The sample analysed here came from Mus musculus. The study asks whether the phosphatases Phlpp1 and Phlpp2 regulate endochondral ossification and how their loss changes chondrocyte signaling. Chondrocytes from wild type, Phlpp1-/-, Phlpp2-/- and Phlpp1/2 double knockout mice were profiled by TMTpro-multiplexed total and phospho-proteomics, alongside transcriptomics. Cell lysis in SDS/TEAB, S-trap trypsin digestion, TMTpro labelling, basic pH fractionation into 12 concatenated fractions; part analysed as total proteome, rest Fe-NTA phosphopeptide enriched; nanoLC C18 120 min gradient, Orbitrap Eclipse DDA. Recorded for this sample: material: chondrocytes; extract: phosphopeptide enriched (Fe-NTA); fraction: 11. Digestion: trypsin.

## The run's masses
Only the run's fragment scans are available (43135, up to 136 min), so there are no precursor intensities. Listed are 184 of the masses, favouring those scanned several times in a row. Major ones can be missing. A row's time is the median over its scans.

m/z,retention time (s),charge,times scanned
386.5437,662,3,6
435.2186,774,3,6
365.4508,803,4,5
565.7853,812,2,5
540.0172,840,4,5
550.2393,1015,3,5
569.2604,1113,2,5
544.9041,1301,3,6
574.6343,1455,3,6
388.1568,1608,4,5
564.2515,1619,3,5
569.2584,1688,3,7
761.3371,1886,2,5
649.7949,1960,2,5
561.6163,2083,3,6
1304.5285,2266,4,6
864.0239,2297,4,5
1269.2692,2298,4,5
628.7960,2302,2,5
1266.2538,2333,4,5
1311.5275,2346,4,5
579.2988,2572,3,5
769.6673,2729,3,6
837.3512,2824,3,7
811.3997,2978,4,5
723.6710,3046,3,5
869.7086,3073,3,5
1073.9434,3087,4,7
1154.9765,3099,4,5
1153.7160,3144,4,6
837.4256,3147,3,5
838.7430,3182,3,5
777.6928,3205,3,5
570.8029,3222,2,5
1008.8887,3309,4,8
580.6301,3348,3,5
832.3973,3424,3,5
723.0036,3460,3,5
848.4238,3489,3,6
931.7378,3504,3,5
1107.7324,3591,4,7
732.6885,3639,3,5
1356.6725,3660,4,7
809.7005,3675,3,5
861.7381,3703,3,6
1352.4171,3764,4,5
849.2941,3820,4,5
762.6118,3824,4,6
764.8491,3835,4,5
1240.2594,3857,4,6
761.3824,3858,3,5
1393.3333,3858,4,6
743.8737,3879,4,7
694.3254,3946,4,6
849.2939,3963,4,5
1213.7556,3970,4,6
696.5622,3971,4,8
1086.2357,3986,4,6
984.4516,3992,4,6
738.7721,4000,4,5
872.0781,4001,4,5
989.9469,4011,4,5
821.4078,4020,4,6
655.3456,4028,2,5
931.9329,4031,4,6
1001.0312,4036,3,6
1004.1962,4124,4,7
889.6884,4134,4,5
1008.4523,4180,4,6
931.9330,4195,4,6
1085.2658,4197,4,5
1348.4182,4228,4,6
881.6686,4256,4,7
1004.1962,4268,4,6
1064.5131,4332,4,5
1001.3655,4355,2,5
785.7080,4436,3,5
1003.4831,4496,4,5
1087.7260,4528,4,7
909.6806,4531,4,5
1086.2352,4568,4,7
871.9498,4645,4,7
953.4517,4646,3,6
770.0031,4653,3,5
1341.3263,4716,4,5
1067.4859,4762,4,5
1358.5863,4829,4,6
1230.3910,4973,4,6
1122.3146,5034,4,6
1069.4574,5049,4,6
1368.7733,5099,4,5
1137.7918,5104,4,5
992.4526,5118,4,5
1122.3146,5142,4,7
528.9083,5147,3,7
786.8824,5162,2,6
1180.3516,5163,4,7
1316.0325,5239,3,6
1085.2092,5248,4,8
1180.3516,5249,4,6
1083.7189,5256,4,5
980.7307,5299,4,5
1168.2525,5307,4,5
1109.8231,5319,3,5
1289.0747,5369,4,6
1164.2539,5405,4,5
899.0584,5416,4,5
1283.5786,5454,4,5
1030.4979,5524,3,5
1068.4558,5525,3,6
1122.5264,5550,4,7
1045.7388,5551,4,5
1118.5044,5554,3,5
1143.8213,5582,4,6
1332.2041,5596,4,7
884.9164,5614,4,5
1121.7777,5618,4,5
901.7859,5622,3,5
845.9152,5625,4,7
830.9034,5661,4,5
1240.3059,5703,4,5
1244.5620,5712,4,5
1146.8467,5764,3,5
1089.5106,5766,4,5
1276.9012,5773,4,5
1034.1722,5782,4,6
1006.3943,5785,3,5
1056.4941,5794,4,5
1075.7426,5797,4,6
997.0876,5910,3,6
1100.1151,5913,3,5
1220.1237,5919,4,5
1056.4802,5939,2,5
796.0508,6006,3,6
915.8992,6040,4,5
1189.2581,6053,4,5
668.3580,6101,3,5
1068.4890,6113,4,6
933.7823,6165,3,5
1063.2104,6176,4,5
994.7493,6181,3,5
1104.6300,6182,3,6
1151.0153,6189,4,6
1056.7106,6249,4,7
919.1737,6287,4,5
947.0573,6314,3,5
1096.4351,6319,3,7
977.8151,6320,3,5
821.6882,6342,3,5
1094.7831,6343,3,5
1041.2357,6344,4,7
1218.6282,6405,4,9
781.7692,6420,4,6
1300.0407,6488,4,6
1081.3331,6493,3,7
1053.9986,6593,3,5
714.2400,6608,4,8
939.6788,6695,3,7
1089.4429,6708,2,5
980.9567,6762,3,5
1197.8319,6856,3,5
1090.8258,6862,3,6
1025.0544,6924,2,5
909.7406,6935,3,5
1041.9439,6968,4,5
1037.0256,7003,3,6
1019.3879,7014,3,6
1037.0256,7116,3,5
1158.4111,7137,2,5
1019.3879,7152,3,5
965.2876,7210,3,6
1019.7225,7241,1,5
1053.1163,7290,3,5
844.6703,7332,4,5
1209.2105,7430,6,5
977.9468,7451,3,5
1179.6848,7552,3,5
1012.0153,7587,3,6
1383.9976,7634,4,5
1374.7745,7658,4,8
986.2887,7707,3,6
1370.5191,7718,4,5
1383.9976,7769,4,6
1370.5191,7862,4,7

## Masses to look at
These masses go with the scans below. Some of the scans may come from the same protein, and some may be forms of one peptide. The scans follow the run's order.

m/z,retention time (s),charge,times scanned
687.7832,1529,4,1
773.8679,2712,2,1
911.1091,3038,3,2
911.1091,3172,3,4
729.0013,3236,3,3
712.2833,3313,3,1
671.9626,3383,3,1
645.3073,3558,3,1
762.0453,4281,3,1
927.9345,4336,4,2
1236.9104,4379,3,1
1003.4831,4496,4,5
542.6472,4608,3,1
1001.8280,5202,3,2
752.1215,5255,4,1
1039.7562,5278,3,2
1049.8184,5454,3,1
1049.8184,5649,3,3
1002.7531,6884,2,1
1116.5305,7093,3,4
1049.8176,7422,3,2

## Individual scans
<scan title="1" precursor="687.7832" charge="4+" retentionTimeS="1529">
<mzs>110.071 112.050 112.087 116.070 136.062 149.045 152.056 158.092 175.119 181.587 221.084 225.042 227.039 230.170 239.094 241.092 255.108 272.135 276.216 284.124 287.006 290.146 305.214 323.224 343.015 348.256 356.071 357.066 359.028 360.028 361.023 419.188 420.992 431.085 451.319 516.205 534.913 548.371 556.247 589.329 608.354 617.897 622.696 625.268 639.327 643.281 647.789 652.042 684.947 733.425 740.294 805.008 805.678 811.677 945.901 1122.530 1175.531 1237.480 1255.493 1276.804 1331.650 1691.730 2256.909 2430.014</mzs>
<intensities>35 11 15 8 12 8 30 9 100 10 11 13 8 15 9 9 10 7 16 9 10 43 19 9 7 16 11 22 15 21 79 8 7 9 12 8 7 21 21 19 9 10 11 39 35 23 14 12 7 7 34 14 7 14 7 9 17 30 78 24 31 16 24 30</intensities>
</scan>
Shortlist:
- [TMTpro]-M[Oxidation]SNLENDRDERDDDS[Phospho]HEDR (75%)
- [TMTpro]-M[Oxidation]S[Phospho]NLENDRDERDDDSHEDR (10%)
Positional isomers that this scan does not fully resolve.
Ion assignments (top candidate): imm(H) at 110.07; imm(R-NH3) at 112.09; y1-NH3 at 158.09; y1 at 175.12; y2-H2O at 272.14; y2 at 290.15; tag ion at 305.21; y3 at 419.19; int DRDE at 516.21; y4 at 556.25; b3-CH4SO at 589.33; y5-H3PO4 at 625.27; y6-H3PO4 at 740.29; y10-H3PO4 at 1255.49; b9-CH4SO at 1331.65

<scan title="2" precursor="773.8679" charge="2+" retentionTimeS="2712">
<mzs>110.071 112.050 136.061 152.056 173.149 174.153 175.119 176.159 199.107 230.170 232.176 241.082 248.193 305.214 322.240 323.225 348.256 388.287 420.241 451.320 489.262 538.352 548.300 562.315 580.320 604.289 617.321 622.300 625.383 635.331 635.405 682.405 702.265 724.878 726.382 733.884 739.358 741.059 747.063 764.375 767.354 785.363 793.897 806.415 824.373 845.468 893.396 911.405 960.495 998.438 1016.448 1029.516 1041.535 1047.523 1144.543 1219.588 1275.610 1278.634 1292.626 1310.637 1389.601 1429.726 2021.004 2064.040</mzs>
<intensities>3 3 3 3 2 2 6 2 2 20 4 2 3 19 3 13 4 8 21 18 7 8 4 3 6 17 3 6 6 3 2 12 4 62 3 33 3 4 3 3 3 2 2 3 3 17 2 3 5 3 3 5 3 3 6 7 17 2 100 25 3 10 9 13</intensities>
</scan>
Shortlist:
- [TMTpro]-DS[Phospho]DYGSSK[TMTpro] (99%)
Ion assignments: tag ion at 305.21; b1 at 420.24; y1 at 451.32; b2-H3PO4 at 489.26; y2 at 538.35; b3-H3PO4 at 604.29; y3 at 625.38; y4 at 682.41; b3 at 702.27; p-H3PO4++ at 724.88; b4-H3PO4 at 767.35; b5-H3PO4 at 824.37; y5 at 845.47; b6-H3PO4 at 911.41; y6 at 960.50; b7-H3PO4 at 998.44; y7-H3PO4 at 1029.52

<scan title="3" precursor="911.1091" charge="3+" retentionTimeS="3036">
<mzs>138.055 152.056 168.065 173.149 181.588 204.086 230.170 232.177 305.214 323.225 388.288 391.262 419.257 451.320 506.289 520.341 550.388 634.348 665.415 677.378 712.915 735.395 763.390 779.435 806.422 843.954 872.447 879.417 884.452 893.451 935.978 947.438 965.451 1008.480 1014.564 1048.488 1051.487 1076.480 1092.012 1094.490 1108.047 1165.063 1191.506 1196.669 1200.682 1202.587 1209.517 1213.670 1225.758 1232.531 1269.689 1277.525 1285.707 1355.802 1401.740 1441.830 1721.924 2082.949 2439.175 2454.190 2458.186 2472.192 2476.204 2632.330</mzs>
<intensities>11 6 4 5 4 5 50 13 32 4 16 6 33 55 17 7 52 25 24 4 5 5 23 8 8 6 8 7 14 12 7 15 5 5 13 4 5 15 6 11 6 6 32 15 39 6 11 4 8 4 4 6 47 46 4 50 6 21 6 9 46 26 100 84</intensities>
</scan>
Shortlist:
- [TMTpro]-NSQEDSEDS[Phospho]EEK[TMTpro]DVK[TMTpro] (90%)
- [TMTpro]-NSQEDS[Phospho]EDSEEK[TMTpro]DVK[TMTpro] (5%)
Positional isomers that this scan does not fully resolve.
Ion assignments (top candidate): tag ion at 305.21; a1 at 391.26; b1 at 419.26; y1 at 451.32; b2 at 506.29; y2 at 550.39; b3 at 634.35; y3 at 665.42; int EK[TMTpro]D at 677.38; y7-H3PO4++ at 712.92; a4 at 735.40; b4 at 763.39; int EEK[TMTpro]D at 806.42; y11-H3PO4++ at 935.98; b6-H2O at 947.44; b6 at 965.45; b7-H2O at 1076.48; b14-H3PO4++ at 1092.01; b7 at 1094.49; y14-H3PO4++ at 1108.05; b8-H2O at 1191.51; b8 at 1209.52; y6 at 1355.80

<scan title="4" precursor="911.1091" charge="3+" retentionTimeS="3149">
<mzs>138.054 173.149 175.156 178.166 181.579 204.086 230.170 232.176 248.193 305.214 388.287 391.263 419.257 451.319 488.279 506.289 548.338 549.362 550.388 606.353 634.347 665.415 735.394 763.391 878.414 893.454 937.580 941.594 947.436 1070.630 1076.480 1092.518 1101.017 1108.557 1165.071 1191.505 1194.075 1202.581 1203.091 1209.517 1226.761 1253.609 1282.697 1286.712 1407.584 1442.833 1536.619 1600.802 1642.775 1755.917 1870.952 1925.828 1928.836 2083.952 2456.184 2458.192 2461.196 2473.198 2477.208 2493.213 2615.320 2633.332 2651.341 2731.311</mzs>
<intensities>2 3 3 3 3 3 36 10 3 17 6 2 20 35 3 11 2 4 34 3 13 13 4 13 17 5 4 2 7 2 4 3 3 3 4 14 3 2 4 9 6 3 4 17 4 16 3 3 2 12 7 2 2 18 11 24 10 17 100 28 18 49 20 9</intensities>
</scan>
The same precursor as scan 3, but 2 min later. A modification may sit on another residue here, which would move the fragments between the two sites. The peaks in common include that scan's b1, b2, b3, b4, y1, y2 and y3.
Shortlist:
- [TMTpro]-NSQEDS[Phospho]EDSEEK[TMTpro]DVK[TMTpro] (98%)
Ion assignments: tag ion at 305.21; a1 at 391.26; b1 at 419.26; y1 at 451.32; b2-H2O at 488.28; b2 at 506.29; y4++ at 549.36; y2 at 550.39; a3 at 606.35; b3 at 634.35; y3 at 665.42; a4 at 735.39; b4 at 763.39; b5 at 878.41; b6-H3PO4 at 947.44; b7-H3PO4 at 1076.48; b8-H3PO4 at 1191.51; y5 at 1226.76; b10-H3PO4 at 1407.58; y7 at 1442.83; b11-H3PO4 at 1536.62; y10-H3PO4 at 1755.92; y11-H3PO4 at 1870.95; b13-H3PO4 at 2083.95; p at 2731.31

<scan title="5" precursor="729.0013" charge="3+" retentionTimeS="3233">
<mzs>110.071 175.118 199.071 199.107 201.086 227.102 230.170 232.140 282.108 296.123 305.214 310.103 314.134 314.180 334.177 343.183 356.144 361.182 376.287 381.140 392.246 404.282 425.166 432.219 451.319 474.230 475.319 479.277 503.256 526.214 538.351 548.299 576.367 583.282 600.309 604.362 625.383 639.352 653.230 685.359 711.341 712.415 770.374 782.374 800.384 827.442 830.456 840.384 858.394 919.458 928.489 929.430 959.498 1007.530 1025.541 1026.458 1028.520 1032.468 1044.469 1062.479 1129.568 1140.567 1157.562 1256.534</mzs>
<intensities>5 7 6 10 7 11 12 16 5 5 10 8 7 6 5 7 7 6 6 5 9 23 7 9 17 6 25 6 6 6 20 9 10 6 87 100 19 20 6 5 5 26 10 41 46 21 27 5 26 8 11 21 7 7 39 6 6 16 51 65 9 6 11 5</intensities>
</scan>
Shortlist:
- [TMTpro]-SSS[Phospho]HDFDPTDSSSK[TMTpro] (95%)
Ion assignments: imm(H) at 110.07; int DPT-H2O at 296.12; tag ion at 305.21; int DPT at 314.13; b4-H3PO4++ at 343.18; b1 at 392.25; y1 at 451.32; b6-H3PO4++ at 474.23; b2 at 479.28; y2 at 538.35; b3-H3PO4 at 548.30; y3 at 625.38; b4-H3PO4 at 685.36; y4 at 712.42; b5-H3PO4 at 800.38; y5 at 827.44; y6 at 928.49; y7-H2O at 1007.53; y7 at 1025.54; b7-H3PO4 at 1062.48; y8 at 1140.57

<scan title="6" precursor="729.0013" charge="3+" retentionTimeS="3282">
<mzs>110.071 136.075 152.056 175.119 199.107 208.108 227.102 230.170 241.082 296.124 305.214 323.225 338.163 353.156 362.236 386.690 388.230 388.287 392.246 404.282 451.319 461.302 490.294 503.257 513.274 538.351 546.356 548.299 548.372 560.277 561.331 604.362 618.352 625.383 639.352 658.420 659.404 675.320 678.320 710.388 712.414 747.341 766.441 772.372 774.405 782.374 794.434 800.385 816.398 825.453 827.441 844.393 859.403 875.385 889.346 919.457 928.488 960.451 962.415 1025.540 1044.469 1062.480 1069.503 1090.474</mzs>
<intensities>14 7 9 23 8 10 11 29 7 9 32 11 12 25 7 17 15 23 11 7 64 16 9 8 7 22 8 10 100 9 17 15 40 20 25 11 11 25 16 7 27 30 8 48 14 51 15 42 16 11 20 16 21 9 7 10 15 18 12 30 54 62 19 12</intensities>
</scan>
The same precursor as scan 5. Shared peaks include that scan's b1, y1, y2, y3, y4, y5, y6 and y7.
Shortlist:
- [TMTpro]-SSS[Phospho]HDFDPTDSSSK[TMTpro] (50%)
- [TMTpro]-SS[Phospho]SHDFDPTDSSSK[TMTpro] (45%)
Positional isomers that this scan does not fully resolve.
Ion assignments (top candidate): imm(H) at 110.07; tag ion at 305.21; b1 at 392.25; y1 at 451.32; y7++ at 513.27; y2 at 538.35; b3-H3PO4 at 548.30; y3 at 625.38; y4 at 712.41; b5-H3PO4 at 800.39; y5 at 827.44; y6 at 928.49; y7 at 1025.54; b7-H3PO4 at 1062.48

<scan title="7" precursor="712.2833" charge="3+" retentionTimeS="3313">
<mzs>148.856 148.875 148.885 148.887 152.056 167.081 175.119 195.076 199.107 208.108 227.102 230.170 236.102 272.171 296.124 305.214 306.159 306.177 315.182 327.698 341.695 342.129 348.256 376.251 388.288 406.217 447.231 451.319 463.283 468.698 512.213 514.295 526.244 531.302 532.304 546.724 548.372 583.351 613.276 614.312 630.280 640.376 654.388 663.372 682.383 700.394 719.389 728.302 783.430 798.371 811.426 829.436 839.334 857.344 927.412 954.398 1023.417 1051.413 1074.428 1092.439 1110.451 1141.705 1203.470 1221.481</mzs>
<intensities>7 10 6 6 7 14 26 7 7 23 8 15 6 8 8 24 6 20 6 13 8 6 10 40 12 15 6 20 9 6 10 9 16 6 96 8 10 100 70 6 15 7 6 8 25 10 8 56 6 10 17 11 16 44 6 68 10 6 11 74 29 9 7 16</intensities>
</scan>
Shortlist:
- [TMTpro]-ASS[Phospho]PAESS[Phospho]PEDSGYMR (95%)
Ion assignments: y1 at 175.12; int PE-CO at 199.11; int PE at 227.10; tag ion at 305.21; y2 at 306.16; int PED at 342.13; a1 at 348.26; b1 at 376.25; b2 at 463.28; y8-H2O++ at 468.70; y9-H3PO4++ at 512.21; y4 at 526.24; b3-H3PO4 at 532.30; y5 at 613.28; b3 at 630.28; b5-H3PO4 at 700.39; y6 at 728.30; b5 at 798.37; b6-H3PO4 at 829.44; y7-H2O at 839.33; y7 at 857.34; b6 at 927.41; y8 at 954.40; y9-H3PO4 at 1023.42; y10-H3PO4 at 1110.45

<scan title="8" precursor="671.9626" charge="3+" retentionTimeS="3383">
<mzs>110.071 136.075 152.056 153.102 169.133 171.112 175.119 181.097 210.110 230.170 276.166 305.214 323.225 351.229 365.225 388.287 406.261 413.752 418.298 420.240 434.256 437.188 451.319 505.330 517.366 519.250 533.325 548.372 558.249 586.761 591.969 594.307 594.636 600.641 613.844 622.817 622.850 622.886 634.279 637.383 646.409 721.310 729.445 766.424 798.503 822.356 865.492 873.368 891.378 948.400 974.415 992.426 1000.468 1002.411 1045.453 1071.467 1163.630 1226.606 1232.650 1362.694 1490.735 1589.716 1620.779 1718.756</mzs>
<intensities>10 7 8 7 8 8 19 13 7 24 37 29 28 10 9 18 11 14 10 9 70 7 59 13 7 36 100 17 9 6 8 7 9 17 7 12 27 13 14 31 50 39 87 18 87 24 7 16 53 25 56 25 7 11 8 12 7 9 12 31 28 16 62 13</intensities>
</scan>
Shortlist:
- [TMTpro]-EVLT[Phospho]PTS[Phospho]TSDNETR (95%)
Ion assignments: y1 at 175.12; y2 at 276.17; tag ion at 305.21; a1 at 406.26; b1 at 434.26; a2 at 505.33; y4 at 519.25; b2 at 533.33; y5 at 634.28; b3 at 646.41; y6 at 721.31; b4-H3PO4 at 729.45; y7 at 822.36; y8-H3PO4 at 891.38; y9-H3PO4 at 992.43

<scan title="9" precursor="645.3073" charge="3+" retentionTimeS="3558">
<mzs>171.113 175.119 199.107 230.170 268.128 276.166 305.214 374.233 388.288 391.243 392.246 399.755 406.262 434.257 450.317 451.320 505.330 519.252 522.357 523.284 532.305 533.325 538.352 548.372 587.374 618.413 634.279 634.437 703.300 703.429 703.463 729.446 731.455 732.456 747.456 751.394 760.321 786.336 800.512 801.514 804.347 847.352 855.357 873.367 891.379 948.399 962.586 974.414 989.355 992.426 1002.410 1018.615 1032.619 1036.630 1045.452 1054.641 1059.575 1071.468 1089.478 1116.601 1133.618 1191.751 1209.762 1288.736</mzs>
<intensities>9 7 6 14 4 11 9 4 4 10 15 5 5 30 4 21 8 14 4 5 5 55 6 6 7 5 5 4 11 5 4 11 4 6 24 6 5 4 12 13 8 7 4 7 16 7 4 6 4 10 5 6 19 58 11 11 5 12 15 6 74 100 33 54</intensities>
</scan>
Relative to scan 8, this peptide measures about 79.97 Da lighter. Recurring here: that scan's b1, b2, y1, y2, y4 and y5.
Shortlist:
- [TMTpro]-EVLTPTSTS[Phospho]DNETR (85%)
- [TMTpro]-EVLTPTST[Phospho]SDNETR (10%)
Positional isomers that this scan does not fully resolve.
Ion assignments (top candidate): y1 at 175.12; y2 at 276.17; tag ion at 305.21; a1 at 406.26; b1 at 434.26; a2 at 505.33; y4 at 519.25; b2 at 533.33; a3 at 618.41; y5 at 634.28; y6-H3PO4 at 703.30; b4-H2O at 729.45; b4 at 747.46; y7-H3PO4 at 804.35; y8-H3PO4 at 891.38; y8 at 989.36; y9-H3PO4 at 992.43; y10-H3PO4 at 1089.48

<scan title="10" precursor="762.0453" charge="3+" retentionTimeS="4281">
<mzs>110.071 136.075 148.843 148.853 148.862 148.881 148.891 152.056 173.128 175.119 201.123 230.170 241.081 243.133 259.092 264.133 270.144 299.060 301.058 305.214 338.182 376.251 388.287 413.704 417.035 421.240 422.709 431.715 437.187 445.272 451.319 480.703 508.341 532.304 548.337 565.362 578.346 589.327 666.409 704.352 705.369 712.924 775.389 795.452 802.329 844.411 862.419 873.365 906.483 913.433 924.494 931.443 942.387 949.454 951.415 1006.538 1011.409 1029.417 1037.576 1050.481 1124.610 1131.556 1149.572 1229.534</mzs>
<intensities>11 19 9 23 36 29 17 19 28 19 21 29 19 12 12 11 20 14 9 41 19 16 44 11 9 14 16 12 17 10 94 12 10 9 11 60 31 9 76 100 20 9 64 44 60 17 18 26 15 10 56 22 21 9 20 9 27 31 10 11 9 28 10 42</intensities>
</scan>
Shortlist:
- [TMTpro]-AS[Phospho]SGDASSLSIEETNK[TMTpro] (60%)
- [TMTpro]-ASS[Phospho]GDASSLSIEETNK[TMTpro] (40%)
Positional isomers that this scan does not fully resolve.
Ion assignments (top candidate): int SL-CO at 173.13; int SL at 201.12; int EE-H2O at 241.08; int IE at 243.13; int EE at 259.09; tag ion at 305.21; b1 at 376.25; b2-H3PO4 at 445.27; y1 at 451.32; b3-H3PO4 at 532.30; y2-NH3 at 548.34; y2 at 565.36; b4-H3PO4 at 589.33; y3 at 666.41; b5-H3PO4 at 704.35; b6-H3PO4 at 775.39; y4 at 795.45; b5 at 802.33; b7-H3PO4 at 862.42; b6 at 873.37; y5-H2O at 906.48; y5 at 924.49; b7-H2O at 942.39; b8-H3PO4 at 949.45; b8-H2O at 1029.42; y6 at 1037.58; y7 at 1124.61; b10-H3PO4 at 1149.57; b10-H2O at 1229.53

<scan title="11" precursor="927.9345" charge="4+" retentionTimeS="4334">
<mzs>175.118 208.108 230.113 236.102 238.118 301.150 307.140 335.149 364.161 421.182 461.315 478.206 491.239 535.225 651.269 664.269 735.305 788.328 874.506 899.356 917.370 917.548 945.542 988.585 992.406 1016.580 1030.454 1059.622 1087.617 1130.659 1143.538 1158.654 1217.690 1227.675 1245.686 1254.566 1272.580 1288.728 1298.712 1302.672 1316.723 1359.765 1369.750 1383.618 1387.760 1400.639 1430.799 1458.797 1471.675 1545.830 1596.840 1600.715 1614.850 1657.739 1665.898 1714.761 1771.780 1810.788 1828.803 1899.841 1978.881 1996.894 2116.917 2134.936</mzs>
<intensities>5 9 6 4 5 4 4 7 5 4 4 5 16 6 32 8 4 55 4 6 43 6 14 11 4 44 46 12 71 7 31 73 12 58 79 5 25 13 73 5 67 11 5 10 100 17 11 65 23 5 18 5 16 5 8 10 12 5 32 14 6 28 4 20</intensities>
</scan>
Shortlist:
- [TMTpro]-RPAASSAAAASAAASS[Phospho]PAGGGGEAQELLEHC[Carbamidomethyl]GVC[Carbamidomethyl]R (98%)
Ion assignments: y1 at 175.12; int AAS at 230.11; int SAAA at 301.15; y2 at 335.15; b1 at 461.32; y4 at 491.24; y5 at 651.27; y6 at 788.33; b6 at 874.51; y7-H2O at 899.36; y7 at 917.37; a7 at 917.55; b7 at 945.54; a8 at 988.59; b8 at 1016.58; y8 at 1030.45; a9 at 1059.62; b9 at 1087.62; a10 at 1130.66; y9 at 1143.54; b10 at 1158.65; a11 at 1217.69; b11-H2O at 1227.68; b11 at 1245.69; y10-H2O at 1254.57; y10 at 1272.58; a12 at 1288.73; b12-H2O at 1298.71; b12 at 1316.72; a13 at 1359.77; b13-H2O at 1369.75; y11-NH3 at 1383.62; b13 at 1387.76; y11 at 1400.64; a14 at 1430.80; b14 at 1458.80; y12 at 1471.68; b15 at 1545.83; y13 at 1600.72; b16-H3PO4 at 1614.85; y14 at 1657.74; y15 at 1714.76; y16 at 1771.78; y17-H2O at 1810.79; y17 at 1828.80; y18 at 1899.84; y19-H2O at 1978.88; y19 at 1996.89

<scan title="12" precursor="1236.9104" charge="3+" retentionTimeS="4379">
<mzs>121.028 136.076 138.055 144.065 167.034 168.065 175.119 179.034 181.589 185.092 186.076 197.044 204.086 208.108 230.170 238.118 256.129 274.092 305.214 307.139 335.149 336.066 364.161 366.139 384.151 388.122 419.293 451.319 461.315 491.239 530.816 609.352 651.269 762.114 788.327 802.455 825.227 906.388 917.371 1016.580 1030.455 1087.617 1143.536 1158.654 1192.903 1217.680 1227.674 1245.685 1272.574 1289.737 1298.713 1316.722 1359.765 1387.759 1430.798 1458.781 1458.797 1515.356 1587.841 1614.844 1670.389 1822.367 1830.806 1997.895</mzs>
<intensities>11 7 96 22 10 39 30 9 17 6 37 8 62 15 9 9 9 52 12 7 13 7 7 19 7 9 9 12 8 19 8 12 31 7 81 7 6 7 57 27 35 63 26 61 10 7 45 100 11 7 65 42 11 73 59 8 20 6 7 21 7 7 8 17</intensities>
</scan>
Same neutral mass as scan 11, in a different charge state. The peaks in common include that scan's y2, y4, y5, y6, y7, y8, y9 and y10.
Shortlist:
- [TMTpro]-RPAASSAAAASAAASS[Phospho]PAGGGGEAQELLEHC[Carbamidomethyl]GVC[Carbamidomethyl]R (80%)
- [TMTpro]-RPAASSAAAASAAAS[Phospho]SPAGGGGEAQELLEHC[Carbamidomethyl]GVC[Carbamidomethyl]R (20%)
Positional isomers that this scan does not fully resolve.
Ion assignments (top candidate): y1 at 175.12; tag ion at 305.21; y2 at 335.15; b1 at 461.32; y4 at 491.24; y5 at 651.27; y6 at 788.33; y17-NH3++ at 906.39; y7 at 917.37; b8 at 1016.58; y8 at 1030.46; b9 at 1087.62; y9 at 1143.54; b10 at 1158.65; b11-H2O at 1227.67; b11 at 1245.69; y10 at 1272.57; b12-H2O at 1298.71; b12 at 1316.72; a13 at 1359.77; b13 at 1387.76; a14 at 1430.80; b14 at 1458.80; b16-H3PO4 at 1614.84

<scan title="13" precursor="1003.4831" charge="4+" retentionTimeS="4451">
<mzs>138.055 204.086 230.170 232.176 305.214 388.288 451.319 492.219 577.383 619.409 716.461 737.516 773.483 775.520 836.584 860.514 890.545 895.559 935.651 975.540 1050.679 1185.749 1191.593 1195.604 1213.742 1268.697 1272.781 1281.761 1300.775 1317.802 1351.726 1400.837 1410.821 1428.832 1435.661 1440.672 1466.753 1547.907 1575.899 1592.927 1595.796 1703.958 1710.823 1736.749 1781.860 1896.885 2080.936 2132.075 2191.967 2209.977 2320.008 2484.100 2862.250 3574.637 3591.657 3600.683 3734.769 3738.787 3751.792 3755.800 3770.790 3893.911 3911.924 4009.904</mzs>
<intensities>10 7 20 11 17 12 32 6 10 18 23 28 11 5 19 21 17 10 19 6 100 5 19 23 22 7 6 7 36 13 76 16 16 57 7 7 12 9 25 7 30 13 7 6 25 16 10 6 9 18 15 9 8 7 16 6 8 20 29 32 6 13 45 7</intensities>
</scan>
Shortlist:
- [TMTpro]-K[TMTpro]VVDYSQFQES[Phospho]DDADEDYGRDSGPPAK[TMTpro] (99%)
Ion assignments: tag ion at 305.21; y1 at 451.32; int DYGR at 492.22; y3 at 619.41; y4 at 716.46; b1 at 737.52; y5 at 773.48; b2 at 836.58; y6 at 860.51; b3 at 935.65; y7 at 975.54; b4 at 1050.68; a5 at 1185.75; b5 at 1213.74; a6 at 1272.78; b6 at 1300.78; y10 at 1351.73; a7 at 1400.84; b7-H2O at 1410.82; b7 at 1428.83; y11 at 1466.75; a8 at 1547.91; b8 at 1575.90; y12 at 1595.80; b9 at 1703.96; y13 at 1710.82; y14 at 1781.86; y15 at 1896.89; y17-H3PO4 at 2080.94; b13-H3PO4 at 2132.08; y18-H3PO4 at 2209.98; b19-H2O at 2862.25

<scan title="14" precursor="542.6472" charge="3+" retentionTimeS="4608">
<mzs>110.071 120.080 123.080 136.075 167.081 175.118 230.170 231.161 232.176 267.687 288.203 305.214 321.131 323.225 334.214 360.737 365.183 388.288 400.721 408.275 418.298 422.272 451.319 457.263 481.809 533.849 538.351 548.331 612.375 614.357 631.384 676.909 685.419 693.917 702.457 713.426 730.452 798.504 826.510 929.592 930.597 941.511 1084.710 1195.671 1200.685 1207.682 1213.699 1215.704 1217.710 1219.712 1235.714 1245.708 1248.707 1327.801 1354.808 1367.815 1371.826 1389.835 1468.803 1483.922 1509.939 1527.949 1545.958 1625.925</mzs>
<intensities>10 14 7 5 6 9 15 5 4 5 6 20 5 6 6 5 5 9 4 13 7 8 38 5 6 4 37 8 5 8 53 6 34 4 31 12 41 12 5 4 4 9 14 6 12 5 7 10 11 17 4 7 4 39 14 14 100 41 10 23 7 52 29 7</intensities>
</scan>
Shortlist:
- [TMTpro]-RTS[Phospho]VLFSK[TMTpro] (70%)
- [TMTpro]-RT[Phospho]SVLFSK[TMTpro] (25%)
Positional isomers that this scan does not fully resolve.
Ion assignments (top candidate): imm(F) at 120.08; b1++ at 231.16; tag ion at 305.21; b3++ at 365.18; b5-H3PO4++ at 422.27; y1 at 451.32; y2 at 538.35; b3-H3PO4 at 631.38; y3 at 685.42; b4-H3PO4 at 730.45; y4 at 798.50; b5 at 941.51; p at 1625.93

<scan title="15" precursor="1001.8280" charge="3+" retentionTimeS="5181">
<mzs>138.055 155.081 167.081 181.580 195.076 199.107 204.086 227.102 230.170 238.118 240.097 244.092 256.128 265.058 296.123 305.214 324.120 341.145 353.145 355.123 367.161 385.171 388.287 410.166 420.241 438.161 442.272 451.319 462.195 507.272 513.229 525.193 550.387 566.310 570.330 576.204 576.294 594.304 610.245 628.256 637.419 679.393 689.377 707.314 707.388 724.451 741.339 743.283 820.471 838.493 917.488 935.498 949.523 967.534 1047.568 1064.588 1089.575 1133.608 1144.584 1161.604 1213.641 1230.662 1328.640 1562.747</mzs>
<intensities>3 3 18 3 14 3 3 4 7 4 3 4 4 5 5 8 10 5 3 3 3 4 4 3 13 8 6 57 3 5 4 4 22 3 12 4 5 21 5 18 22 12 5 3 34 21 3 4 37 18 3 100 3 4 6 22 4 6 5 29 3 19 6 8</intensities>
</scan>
Shortlist:
- [TMTpro]-DSSIIDPGTEQDLPS[Phospho]PENSSVK[TMTpro] (99%)
Ion assignments: int PG at 155.08; int PE-CO at 199.11; int PE at 227.10; int PGT-H2O at 238.12; int QD at 244.09; int PGT at 256.13; int PS[Phospho] at 265.06; tag ion at 305.21; int PEN at 341.15; int PGTE at 385.17; b1 at 420.24; y1 at 451.32; b2 at 507.27; int PGTEQ at 513.23; y2 at 550.39; a3 at 566.31; b3-H2O at 576.29; b3 at 594.30; int PGTEQD at 628.26; y3 at 637.42; a4 at 679.39; b4-H2O at 689.38; b4 at 707.39; y4 at 724.45; b5 at 820.47; y5 at 838.49; b6-H2O at 917.49; b6 at 935.50; y6-H2O at 949.52; y6 at 967.53; y7-NH3 at 1047.57; y7 at 1064.59; b8 at 1089.58; y8-H3PO4 at 1133.61; y9-H3PO4 at 1230.66; y9 at 1328.64; b12 at 1562.75

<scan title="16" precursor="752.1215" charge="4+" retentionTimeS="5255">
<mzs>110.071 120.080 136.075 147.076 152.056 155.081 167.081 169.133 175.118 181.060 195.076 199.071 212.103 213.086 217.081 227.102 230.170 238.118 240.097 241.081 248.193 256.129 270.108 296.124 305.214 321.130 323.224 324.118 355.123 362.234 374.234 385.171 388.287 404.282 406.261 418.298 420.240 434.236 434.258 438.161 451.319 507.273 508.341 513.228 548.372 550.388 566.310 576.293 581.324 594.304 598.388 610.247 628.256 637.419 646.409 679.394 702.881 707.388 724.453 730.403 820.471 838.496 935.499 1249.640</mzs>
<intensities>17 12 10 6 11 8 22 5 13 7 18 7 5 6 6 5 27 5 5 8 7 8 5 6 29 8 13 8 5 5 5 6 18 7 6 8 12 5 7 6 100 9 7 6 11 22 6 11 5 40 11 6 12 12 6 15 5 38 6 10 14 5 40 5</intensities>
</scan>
Shortlist:
- [TMTpro]-DSSIIDPGTEQDLPS[Phospho]PENSSVK[TMTpro] at M+2 (75%)
- [TMTpro]-DSSIIDPGT[Phospho]EQDLPSPENSSVK[TMTpro] at M+2 (15%)
Positional isomers that this scan does not fully resolve.
Ion assignments (top candidate): int PG at 155.08; int DP at 213.09; int PE at 227.10; int PGT-H2O at 238.12; int PGT at 256.13; int DPG at 270.11; tag ion at 305.21; int PGTE at 385.17; b1 at 420.24; y1 at 451.32; b2 at 507.27; int PGTEQ at 513.23; y2 at 550.39; a3 at 566.31; b3-H2O at 576.29; b3 at 594.30; int PGTEQD at 628.26; y3 at 637.42; a4 at 679.39; b4 at 707.39; y4 at 724.45; b5 at 820.47; y5 at 838.50; b6 at 935.50

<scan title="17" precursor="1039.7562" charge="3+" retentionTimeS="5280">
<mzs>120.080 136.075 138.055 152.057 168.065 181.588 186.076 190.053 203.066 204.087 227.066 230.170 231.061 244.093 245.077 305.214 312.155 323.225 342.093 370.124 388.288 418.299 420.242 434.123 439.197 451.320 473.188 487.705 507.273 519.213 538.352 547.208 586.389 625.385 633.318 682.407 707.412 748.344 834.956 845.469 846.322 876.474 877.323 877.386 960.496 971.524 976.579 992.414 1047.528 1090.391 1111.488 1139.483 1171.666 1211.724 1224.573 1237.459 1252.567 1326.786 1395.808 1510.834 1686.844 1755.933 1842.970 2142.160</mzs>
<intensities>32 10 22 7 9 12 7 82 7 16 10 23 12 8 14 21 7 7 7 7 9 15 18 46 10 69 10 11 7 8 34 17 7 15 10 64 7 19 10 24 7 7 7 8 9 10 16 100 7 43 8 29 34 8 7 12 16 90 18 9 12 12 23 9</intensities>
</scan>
Relative to scan 2, this peptide measures about 1570.53 Da heavier. Recurring here: scan 2's b1, y1, y2, y3, y4, y5 and y6.
Shortlist:
- [TMTpro]-DSGS[Phospho]DEDFLMEDDDDSDYGSSK[TMTpro] (95%)
Ion assignments: imm(F) at 120.08; imm(Y) at 136.08; int DS at 203.07; int DE-H2O at 227.07; int DD at 231.06; int DE at 245.08; tag ion at 305.21; b1 at 420.24; y1 at 451.32; b2 at 507.27; y2 at 538.35; y3 at 625.39; b4-H3PO4 at 633.32; y4 at 682.41; b5-H3PO4 at 748.34; y5 at 845.47; b5 at 846.32; b6-H3PO4 at 877.39; y6 at 960.50; b7-H3PO4 at 992.41; y7 at 1047.53; b7 at 1090.39; b8-H3PO4 at 1139.48; b8 at 1237.46; b9-H3PO4 at 1252.57

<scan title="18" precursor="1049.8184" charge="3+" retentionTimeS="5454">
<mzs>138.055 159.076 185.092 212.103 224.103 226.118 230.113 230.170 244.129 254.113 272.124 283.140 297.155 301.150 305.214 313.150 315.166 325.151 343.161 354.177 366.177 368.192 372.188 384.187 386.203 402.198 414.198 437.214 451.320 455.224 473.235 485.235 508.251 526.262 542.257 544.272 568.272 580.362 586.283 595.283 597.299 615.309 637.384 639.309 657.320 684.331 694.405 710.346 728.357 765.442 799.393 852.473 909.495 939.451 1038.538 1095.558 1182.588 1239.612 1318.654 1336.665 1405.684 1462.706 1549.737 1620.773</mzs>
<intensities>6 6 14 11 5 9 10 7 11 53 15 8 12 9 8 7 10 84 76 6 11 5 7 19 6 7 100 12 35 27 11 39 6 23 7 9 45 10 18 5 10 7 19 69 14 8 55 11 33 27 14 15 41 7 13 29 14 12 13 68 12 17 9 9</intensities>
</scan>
Shortlist:
- [Acetyl]-AASAAATAAASAATAASAASGS[Phospho]PGSGEGSAGGEK[TMTpro] (75%)
- [Acetyl]-AASAAATAAAS[Phospho]AATAASAASGSPGSGEGSAGGEK[TMTpro] (10%)
Positional isomers that this scan does not fully resolve.
Ion assignments (top candidate): int AS at 159.08; b2 at 185.09; int ASA-H2O at 212.10; int ASA at 230.11; a3 at 244.13; b3-H2O at 254.11; b3 at 272.12; int ASAA at 301.15; tag ion at 305.21; a4 at 315.17; b4-H2O at 325.15; b4 at 343.16; a5 at 386.20; b5 at 414.20; y1 at 451.32; b6 at 485.24; b7-H2O at 568.27; y2 at 580.36; b7 at 586.28; y3 at 637.38; b8-H2O at 639.31; b8 at 657.32; y4 at 694.41; b9-H2O at 710.35; b9 at 728.36; y5 at 765.44; b10 at 799.39; y6 at 852.47; y7 at 909.50; b12-H2O at 939.45; y8 at 1038.54; y9 at 1095.56; y10 at 1182.59; y11 at 1239.61; y12-H2O at 1318.65; y12 at 1336.67; y13-H3PO4 at 1405.68; y14-H3PO4 at 1462.71; y15-H3PO4 at 1549.74; y16-H3PO4 at 1620.77

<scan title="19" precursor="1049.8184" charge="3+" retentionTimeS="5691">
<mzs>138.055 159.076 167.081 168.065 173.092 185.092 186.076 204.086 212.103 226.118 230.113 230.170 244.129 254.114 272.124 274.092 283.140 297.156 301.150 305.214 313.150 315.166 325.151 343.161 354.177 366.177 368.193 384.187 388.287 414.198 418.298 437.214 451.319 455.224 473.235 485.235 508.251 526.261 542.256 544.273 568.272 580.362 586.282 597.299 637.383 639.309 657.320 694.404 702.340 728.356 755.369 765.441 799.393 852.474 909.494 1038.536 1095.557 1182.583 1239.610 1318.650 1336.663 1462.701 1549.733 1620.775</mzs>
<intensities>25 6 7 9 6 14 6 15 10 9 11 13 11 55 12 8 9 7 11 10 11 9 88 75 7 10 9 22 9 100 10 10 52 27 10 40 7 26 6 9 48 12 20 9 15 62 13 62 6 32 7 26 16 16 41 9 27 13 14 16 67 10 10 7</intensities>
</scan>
Shortlist:
- [Acetyl]-AASAAATAAASAATAASAASGS[Phospho]PGSGEGSAGGEK[TMTpro] (55%)
- [Acetyl]-AASAAATAAAS[Phospho]AATAASAASGSPGSGEGSAGGEK[TMTpro] (25%)
- [Acetyl]-AASAAATAAASAATAASAAS[Phospho]GSPGSGEGSAGGEK[TMTpro] (5%)
- [Acetyl]-AASAAATAAASAAT[Phospho]AASAASGSPGSGEGSAGGEK[TMTpro] (5%)
Positional isomers that this scan does not fully resolve.
Ion assignments (top candidate): int AS at 159.08; b2-H2O at 167.08; int AT at 173.09; b2 at 185.09; int ASA-H2O at 212.10; int ASA at 230.11; a3 at 244.13; b3-H2O at 254.11; b3 at 272.12; int ASAA at 301.15; tag ion at 305.21; a4 at 315.17; b4-H2O at 325.15; b4 at 343.16; b5 at 414.20; y1 at 451.32; b6 at 485.24; b7-H2O at 568.27; y2 at 580.36; b7 at 586.28; y3 at 637.38; b8-H2O at 639.31; b8 at 657.32; y4 at 694.40; b9 at 728.36; y5 at 765.44; b10 at 799.39; y6 at 852.47; y7 at 909.49; y8 at 1038.54; y9 at 1095.56; y10 at 1182.58; y11 at 1239.61; y12-H2O at 1318.65; y12 at 1336.66; y14-H3PO4 at 1462.70; y15-H3PO4 at 1549.73; y16-H3PO4 at 1620.78

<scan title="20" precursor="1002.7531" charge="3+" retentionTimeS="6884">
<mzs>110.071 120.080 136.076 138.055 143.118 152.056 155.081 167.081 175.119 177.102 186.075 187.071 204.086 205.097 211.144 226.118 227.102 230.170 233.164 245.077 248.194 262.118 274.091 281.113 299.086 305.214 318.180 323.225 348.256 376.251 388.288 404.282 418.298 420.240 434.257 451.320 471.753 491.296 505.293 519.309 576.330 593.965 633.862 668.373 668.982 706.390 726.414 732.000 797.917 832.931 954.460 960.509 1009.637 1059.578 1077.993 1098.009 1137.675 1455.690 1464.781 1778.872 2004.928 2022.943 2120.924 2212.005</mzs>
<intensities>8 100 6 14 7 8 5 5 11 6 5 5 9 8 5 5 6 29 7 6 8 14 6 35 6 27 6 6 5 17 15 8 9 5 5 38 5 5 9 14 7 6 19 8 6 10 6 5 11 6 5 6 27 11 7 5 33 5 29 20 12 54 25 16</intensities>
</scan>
Shortlist: no reliable match

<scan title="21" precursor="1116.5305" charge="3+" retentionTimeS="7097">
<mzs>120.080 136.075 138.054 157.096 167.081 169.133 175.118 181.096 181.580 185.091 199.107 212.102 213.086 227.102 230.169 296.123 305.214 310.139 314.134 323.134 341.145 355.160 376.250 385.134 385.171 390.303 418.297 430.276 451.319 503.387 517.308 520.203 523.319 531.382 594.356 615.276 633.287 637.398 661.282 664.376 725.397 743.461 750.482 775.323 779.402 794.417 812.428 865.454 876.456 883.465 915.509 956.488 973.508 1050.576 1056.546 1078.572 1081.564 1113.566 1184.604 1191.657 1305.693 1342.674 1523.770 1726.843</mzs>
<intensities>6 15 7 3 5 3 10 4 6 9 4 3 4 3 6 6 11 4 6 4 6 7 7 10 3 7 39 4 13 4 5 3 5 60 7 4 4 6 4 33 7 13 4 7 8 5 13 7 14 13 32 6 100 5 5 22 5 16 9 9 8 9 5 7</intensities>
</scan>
Shortlist:
- [TMTpro]-LLPN[Deamidated]GDY[Phospho]LNMSPSEAGTAGTPPDFSAALR (90%)
Ion assignments: imm(F) at 120.08; imm(Y) at 136.08; int SP-CO at 157.10; int SP-H2O at 167.08; y1 at 175.12; int TP-H2O at 181.10; int SP at 185.09; int TP at 199.11; int PN[Deamidated] at 213.09; int PSE-H2O at 296.12; tag ion at 305.21; int PPD at 310.14; int PSE at 314.13; int PN[Deamidated]GD at 385.13; int PSEA at 385.17; a1 at 390.30; b1 at 418.30; y4 at 430.28; a2 at 503.39; y5 at 517.31; b2 at 531.38; int PPDFSA at 615.28; y6 at 664.38; b4 at 743.46; y7 at 779.40; y8 at 876.46; b6 at 915.51; y9-NH3 at 956.49; y9 at 973.51; y10-H2O at 1056.55; y11-H2O at 1113.57; y12-H2O at 1184.60; y14-H2O at 1342.67; y18-H2O at 1726.84

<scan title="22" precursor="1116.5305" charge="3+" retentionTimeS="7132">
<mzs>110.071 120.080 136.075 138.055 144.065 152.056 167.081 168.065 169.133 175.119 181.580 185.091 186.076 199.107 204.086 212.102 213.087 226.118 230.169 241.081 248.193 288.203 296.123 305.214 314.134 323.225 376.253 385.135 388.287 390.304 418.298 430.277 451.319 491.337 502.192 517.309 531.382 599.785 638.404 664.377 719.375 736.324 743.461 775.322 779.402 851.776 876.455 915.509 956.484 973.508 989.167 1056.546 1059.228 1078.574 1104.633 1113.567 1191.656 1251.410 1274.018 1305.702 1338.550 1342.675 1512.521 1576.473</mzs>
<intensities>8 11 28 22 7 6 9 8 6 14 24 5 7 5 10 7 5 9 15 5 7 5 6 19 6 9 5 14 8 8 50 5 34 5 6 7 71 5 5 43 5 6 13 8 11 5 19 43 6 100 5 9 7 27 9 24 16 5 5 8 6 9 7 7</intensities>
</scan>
The same precursor as scan 21. The peaks in common include that scan's b6, y1, y4, y5, y6, y7, y8 and y9.
Shortlist:
- [TMTpro]-LLPN[Deamidated]GDY[Phospho]LNMSPSEAGTAGTPPDFSAALR (90%)
Ion assignments: imm(F) at 120.08; imm(Y) at 136.08; int SP-H2O at 167.08; y1 at 175.12; int SP at 185.09; int TP at 199.11; int PN[Deamidated] at 213.09; y2 at 288.20; int PSE-H2O at 296.12; tag ion at 305.21; int PSE at 314.13; int PN[Deamidated]GD at 385.14; a1 at 390.30; b1 at 418.30; y4 at 430.28; y5 at 517.31; b2 at 531.38; y6 at 664.38; b4 at 743.46; y7 at 779.40; y8 at 876.46; b6 at 915.51; y9-NH3 at 956.48; y9 at 973.51; y10-H2O at 1056.55; y11-H2O at 1113.57; y14-H2O at 1342.68

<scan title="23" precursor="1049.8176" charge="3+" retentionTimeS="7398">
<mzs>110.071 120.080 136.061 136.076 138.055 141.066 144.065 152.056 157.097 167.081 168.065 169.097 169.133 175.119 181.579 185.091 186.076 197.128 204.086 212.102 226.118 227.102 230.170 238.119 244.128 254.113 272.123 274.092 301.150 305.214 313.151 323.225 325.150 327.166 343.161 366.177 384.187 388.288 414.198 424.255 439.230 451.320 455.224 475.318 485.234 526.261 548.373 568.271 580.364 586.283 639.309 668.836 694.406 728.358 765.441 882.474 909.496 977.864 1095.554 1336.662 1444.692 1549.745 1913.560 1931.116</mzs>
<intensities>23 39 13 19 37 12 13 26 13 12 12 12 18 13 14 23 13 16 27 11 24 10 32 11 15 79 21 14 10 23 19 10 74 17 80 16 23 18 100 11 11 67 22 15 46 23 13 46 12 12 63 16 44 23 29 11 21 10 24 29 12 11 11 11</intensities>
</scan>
Shortlist:
- [Acetyl]-AASAAATAAAS[Phospho]AATAASAASGSPGSGEGSAGGEK[TMTpro] (45%)
- [Acetyl]-AASAAATAAASAATAASAASGS[Phospho]PGSGEGSAGGEK[TMTpro] (30%)
- [Acetyl]-AASAAATAAASAAT[Phospho]AASAASGSPGSGEGSAGGEK[TMTpro] (5%)
- [Acetyl]-AASAAATAAASAATAASAAS[Phospho]GSPGSGEGSAGGEK[TMTpro] (5%)
Positional isomers that this scan does not fully resolve.
Ion assignments (top candidate): a2 at 157.10; b2-H2O at 167.08; b2 at 185.09; a3 at 244.13; b3-H2O at 254.11; b3 at 272.12; int ASAA at 301.15; tag ion at 305.21; b4-H2O at 325.15; b4 at 343.16; b5 at 414.20; y1 at 451.32; b6 at 485.23; b7-H2O at 568.27; y2 at 580.36; b7 at 586.28; b8-H2O at 639.31; y12++ at 668.84; y4 at 694.41; b9 at 728.36; y5 at 765.44; y7 at 909.50; y9 at 1095.55; y12 at 1336.66; y15-H2O at 1549.75

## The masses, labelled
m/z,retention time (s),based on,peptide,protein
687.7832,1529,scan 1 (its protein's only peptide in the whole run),[TMTpro]-M[Oxidation]SNLENDRDERDDDS[Phospho]HEDR (site uncertain),Cachd1 (rests on one peptide)
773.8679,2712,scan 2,[TMTpro]-DS[Phospho]DYGSSK[TMTpro],Nucks1
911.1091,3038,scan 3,[TMTpro]-NSQEDSEDS[Phospho]EEK[TMTpro]DVK[TMTpro] (site uncertain),Nucks1
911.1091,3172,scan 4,[TMTpro]-NSQEDS[Phospho]EDSEEK[TMTpro]DVK[TMTpro],Nucks1
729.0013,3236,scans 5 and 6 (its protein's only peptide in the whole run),[TMTpro]-SSS[Phospho]HDFDPTDSSSK[TMTpro],Arhgef12 (rests on one peptide)
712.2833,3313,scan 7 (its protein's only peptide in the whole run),[TMTpro]-ASS[Phospho]PAESS[Phospho]PEDSGYMR,Irs2 (rests on one peptide)
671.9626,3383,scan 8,[TMTpro]-EVLT[Phospho]PTS[Phospho]TSDNETR,Usp34
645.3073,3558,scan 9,[TMTpro]-EVLTPTSTS[Phospho]DNETR (site uncertain),Usp34
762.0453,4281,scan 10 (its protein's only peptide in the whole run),[TMTpro]-AS[Phospho]SGDASSLSIEETNK[TMTpro] (site uncertain),Sart1 (rests on one peptide)
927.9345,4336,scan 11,[TMTpro]-RPAASSAAAASAAASS[Phospho]PAGGGGEAQELLEHC[Carbamidomethyl]GVC[Carbamidomethyl]R,Trim28
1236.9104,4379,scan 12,[TMTpro]-RPAASSAAAASAAASS[Phospho]PAGGGGEAQELLEHC[Carbamidomethyl]GVC[Carbamidomethyl]R (site uncertain),Trim28
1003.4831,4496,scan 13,[TMTpro]-K[TMTpro]VVDYSQFQES[Phospho]DDADEDYGRDSGPPAK[TMTpro],Nucks1
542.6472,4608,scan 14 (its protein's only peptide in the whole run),[TMTpro]-RTS[Phospho]VLFSK[TMTpro] (site uncertain),Brpf1 (rests on one peptide)
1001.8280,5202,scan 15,[TMTpro]-DSSIIDPGTEQDLPS[Phospho]PENSSVK[TMTpro],Usp34
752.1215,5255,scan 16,[TMTpro]-DSSIIDPGTEQDLPS[Phospho]PENSSVK[TMTpro] at M+2 (site uncertain),Usp34
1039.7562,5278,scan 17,[TMTpro]-DSGS[Phospho]DEDFLMEDDDDSDYGSSK[TMTpro],Nucks1
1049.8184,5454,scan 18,[Acetyl]-AASAAATAAASAATAASAASGS[Phospho]PGSGEGSAGGEK[TMTpro] (site uncertain),Trim28
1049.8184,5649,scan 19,[Acetyl]-AASAAATAAASAATAASAASGS[Phospho]PGSGEGSAGGEK[TMTpro] (site uncertain),Trim28
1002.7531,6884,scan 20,not assigned,-
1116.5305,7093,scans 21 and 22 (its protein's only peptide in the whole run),[TMTpro]-LLPN[Deamidated]GDY[Phospho]LNMSPSEAGTAGTPPDFSAALR,Irs2 (rests on one peptide)
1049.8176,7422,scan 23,[Acetyl]-AASAAATAAAS[Phospho]AATAASAASGSPGSGEGSAGGEK[TMTpro] (site uncertain),Trim28

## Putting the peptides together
- Scans 2, 3, 4, 13 and 17: 4 peptides of Nuclear ubiquitous casein and cyclin-dependent kinase substrate 1 (Nucks1, Q80XU3). These scans cover residues 9-35, 53-67 and 129-150 of its 234 residues.
- Scans 7, 21 and 22: 2 peptides of Insulin receptor substrate 2 (Irs2, P81122). These scans cover residues 721-736 and 752-780 of its 1321 residues.
- Scans 8, 9, 15 and 16: 2 peptides of Ubiquitin carboxyl-terminal hydrolase 34 (Usp34, Q6ZQ93). These scans cover residues 3415-3450 of its 3582 residues.
- Scans 11, 12, 18, 19 and 23: 2 peptides of Transcription intermediary factor 1-beta (Trim28, Q62318). These scans cover residues 2-70 of its 834 residues.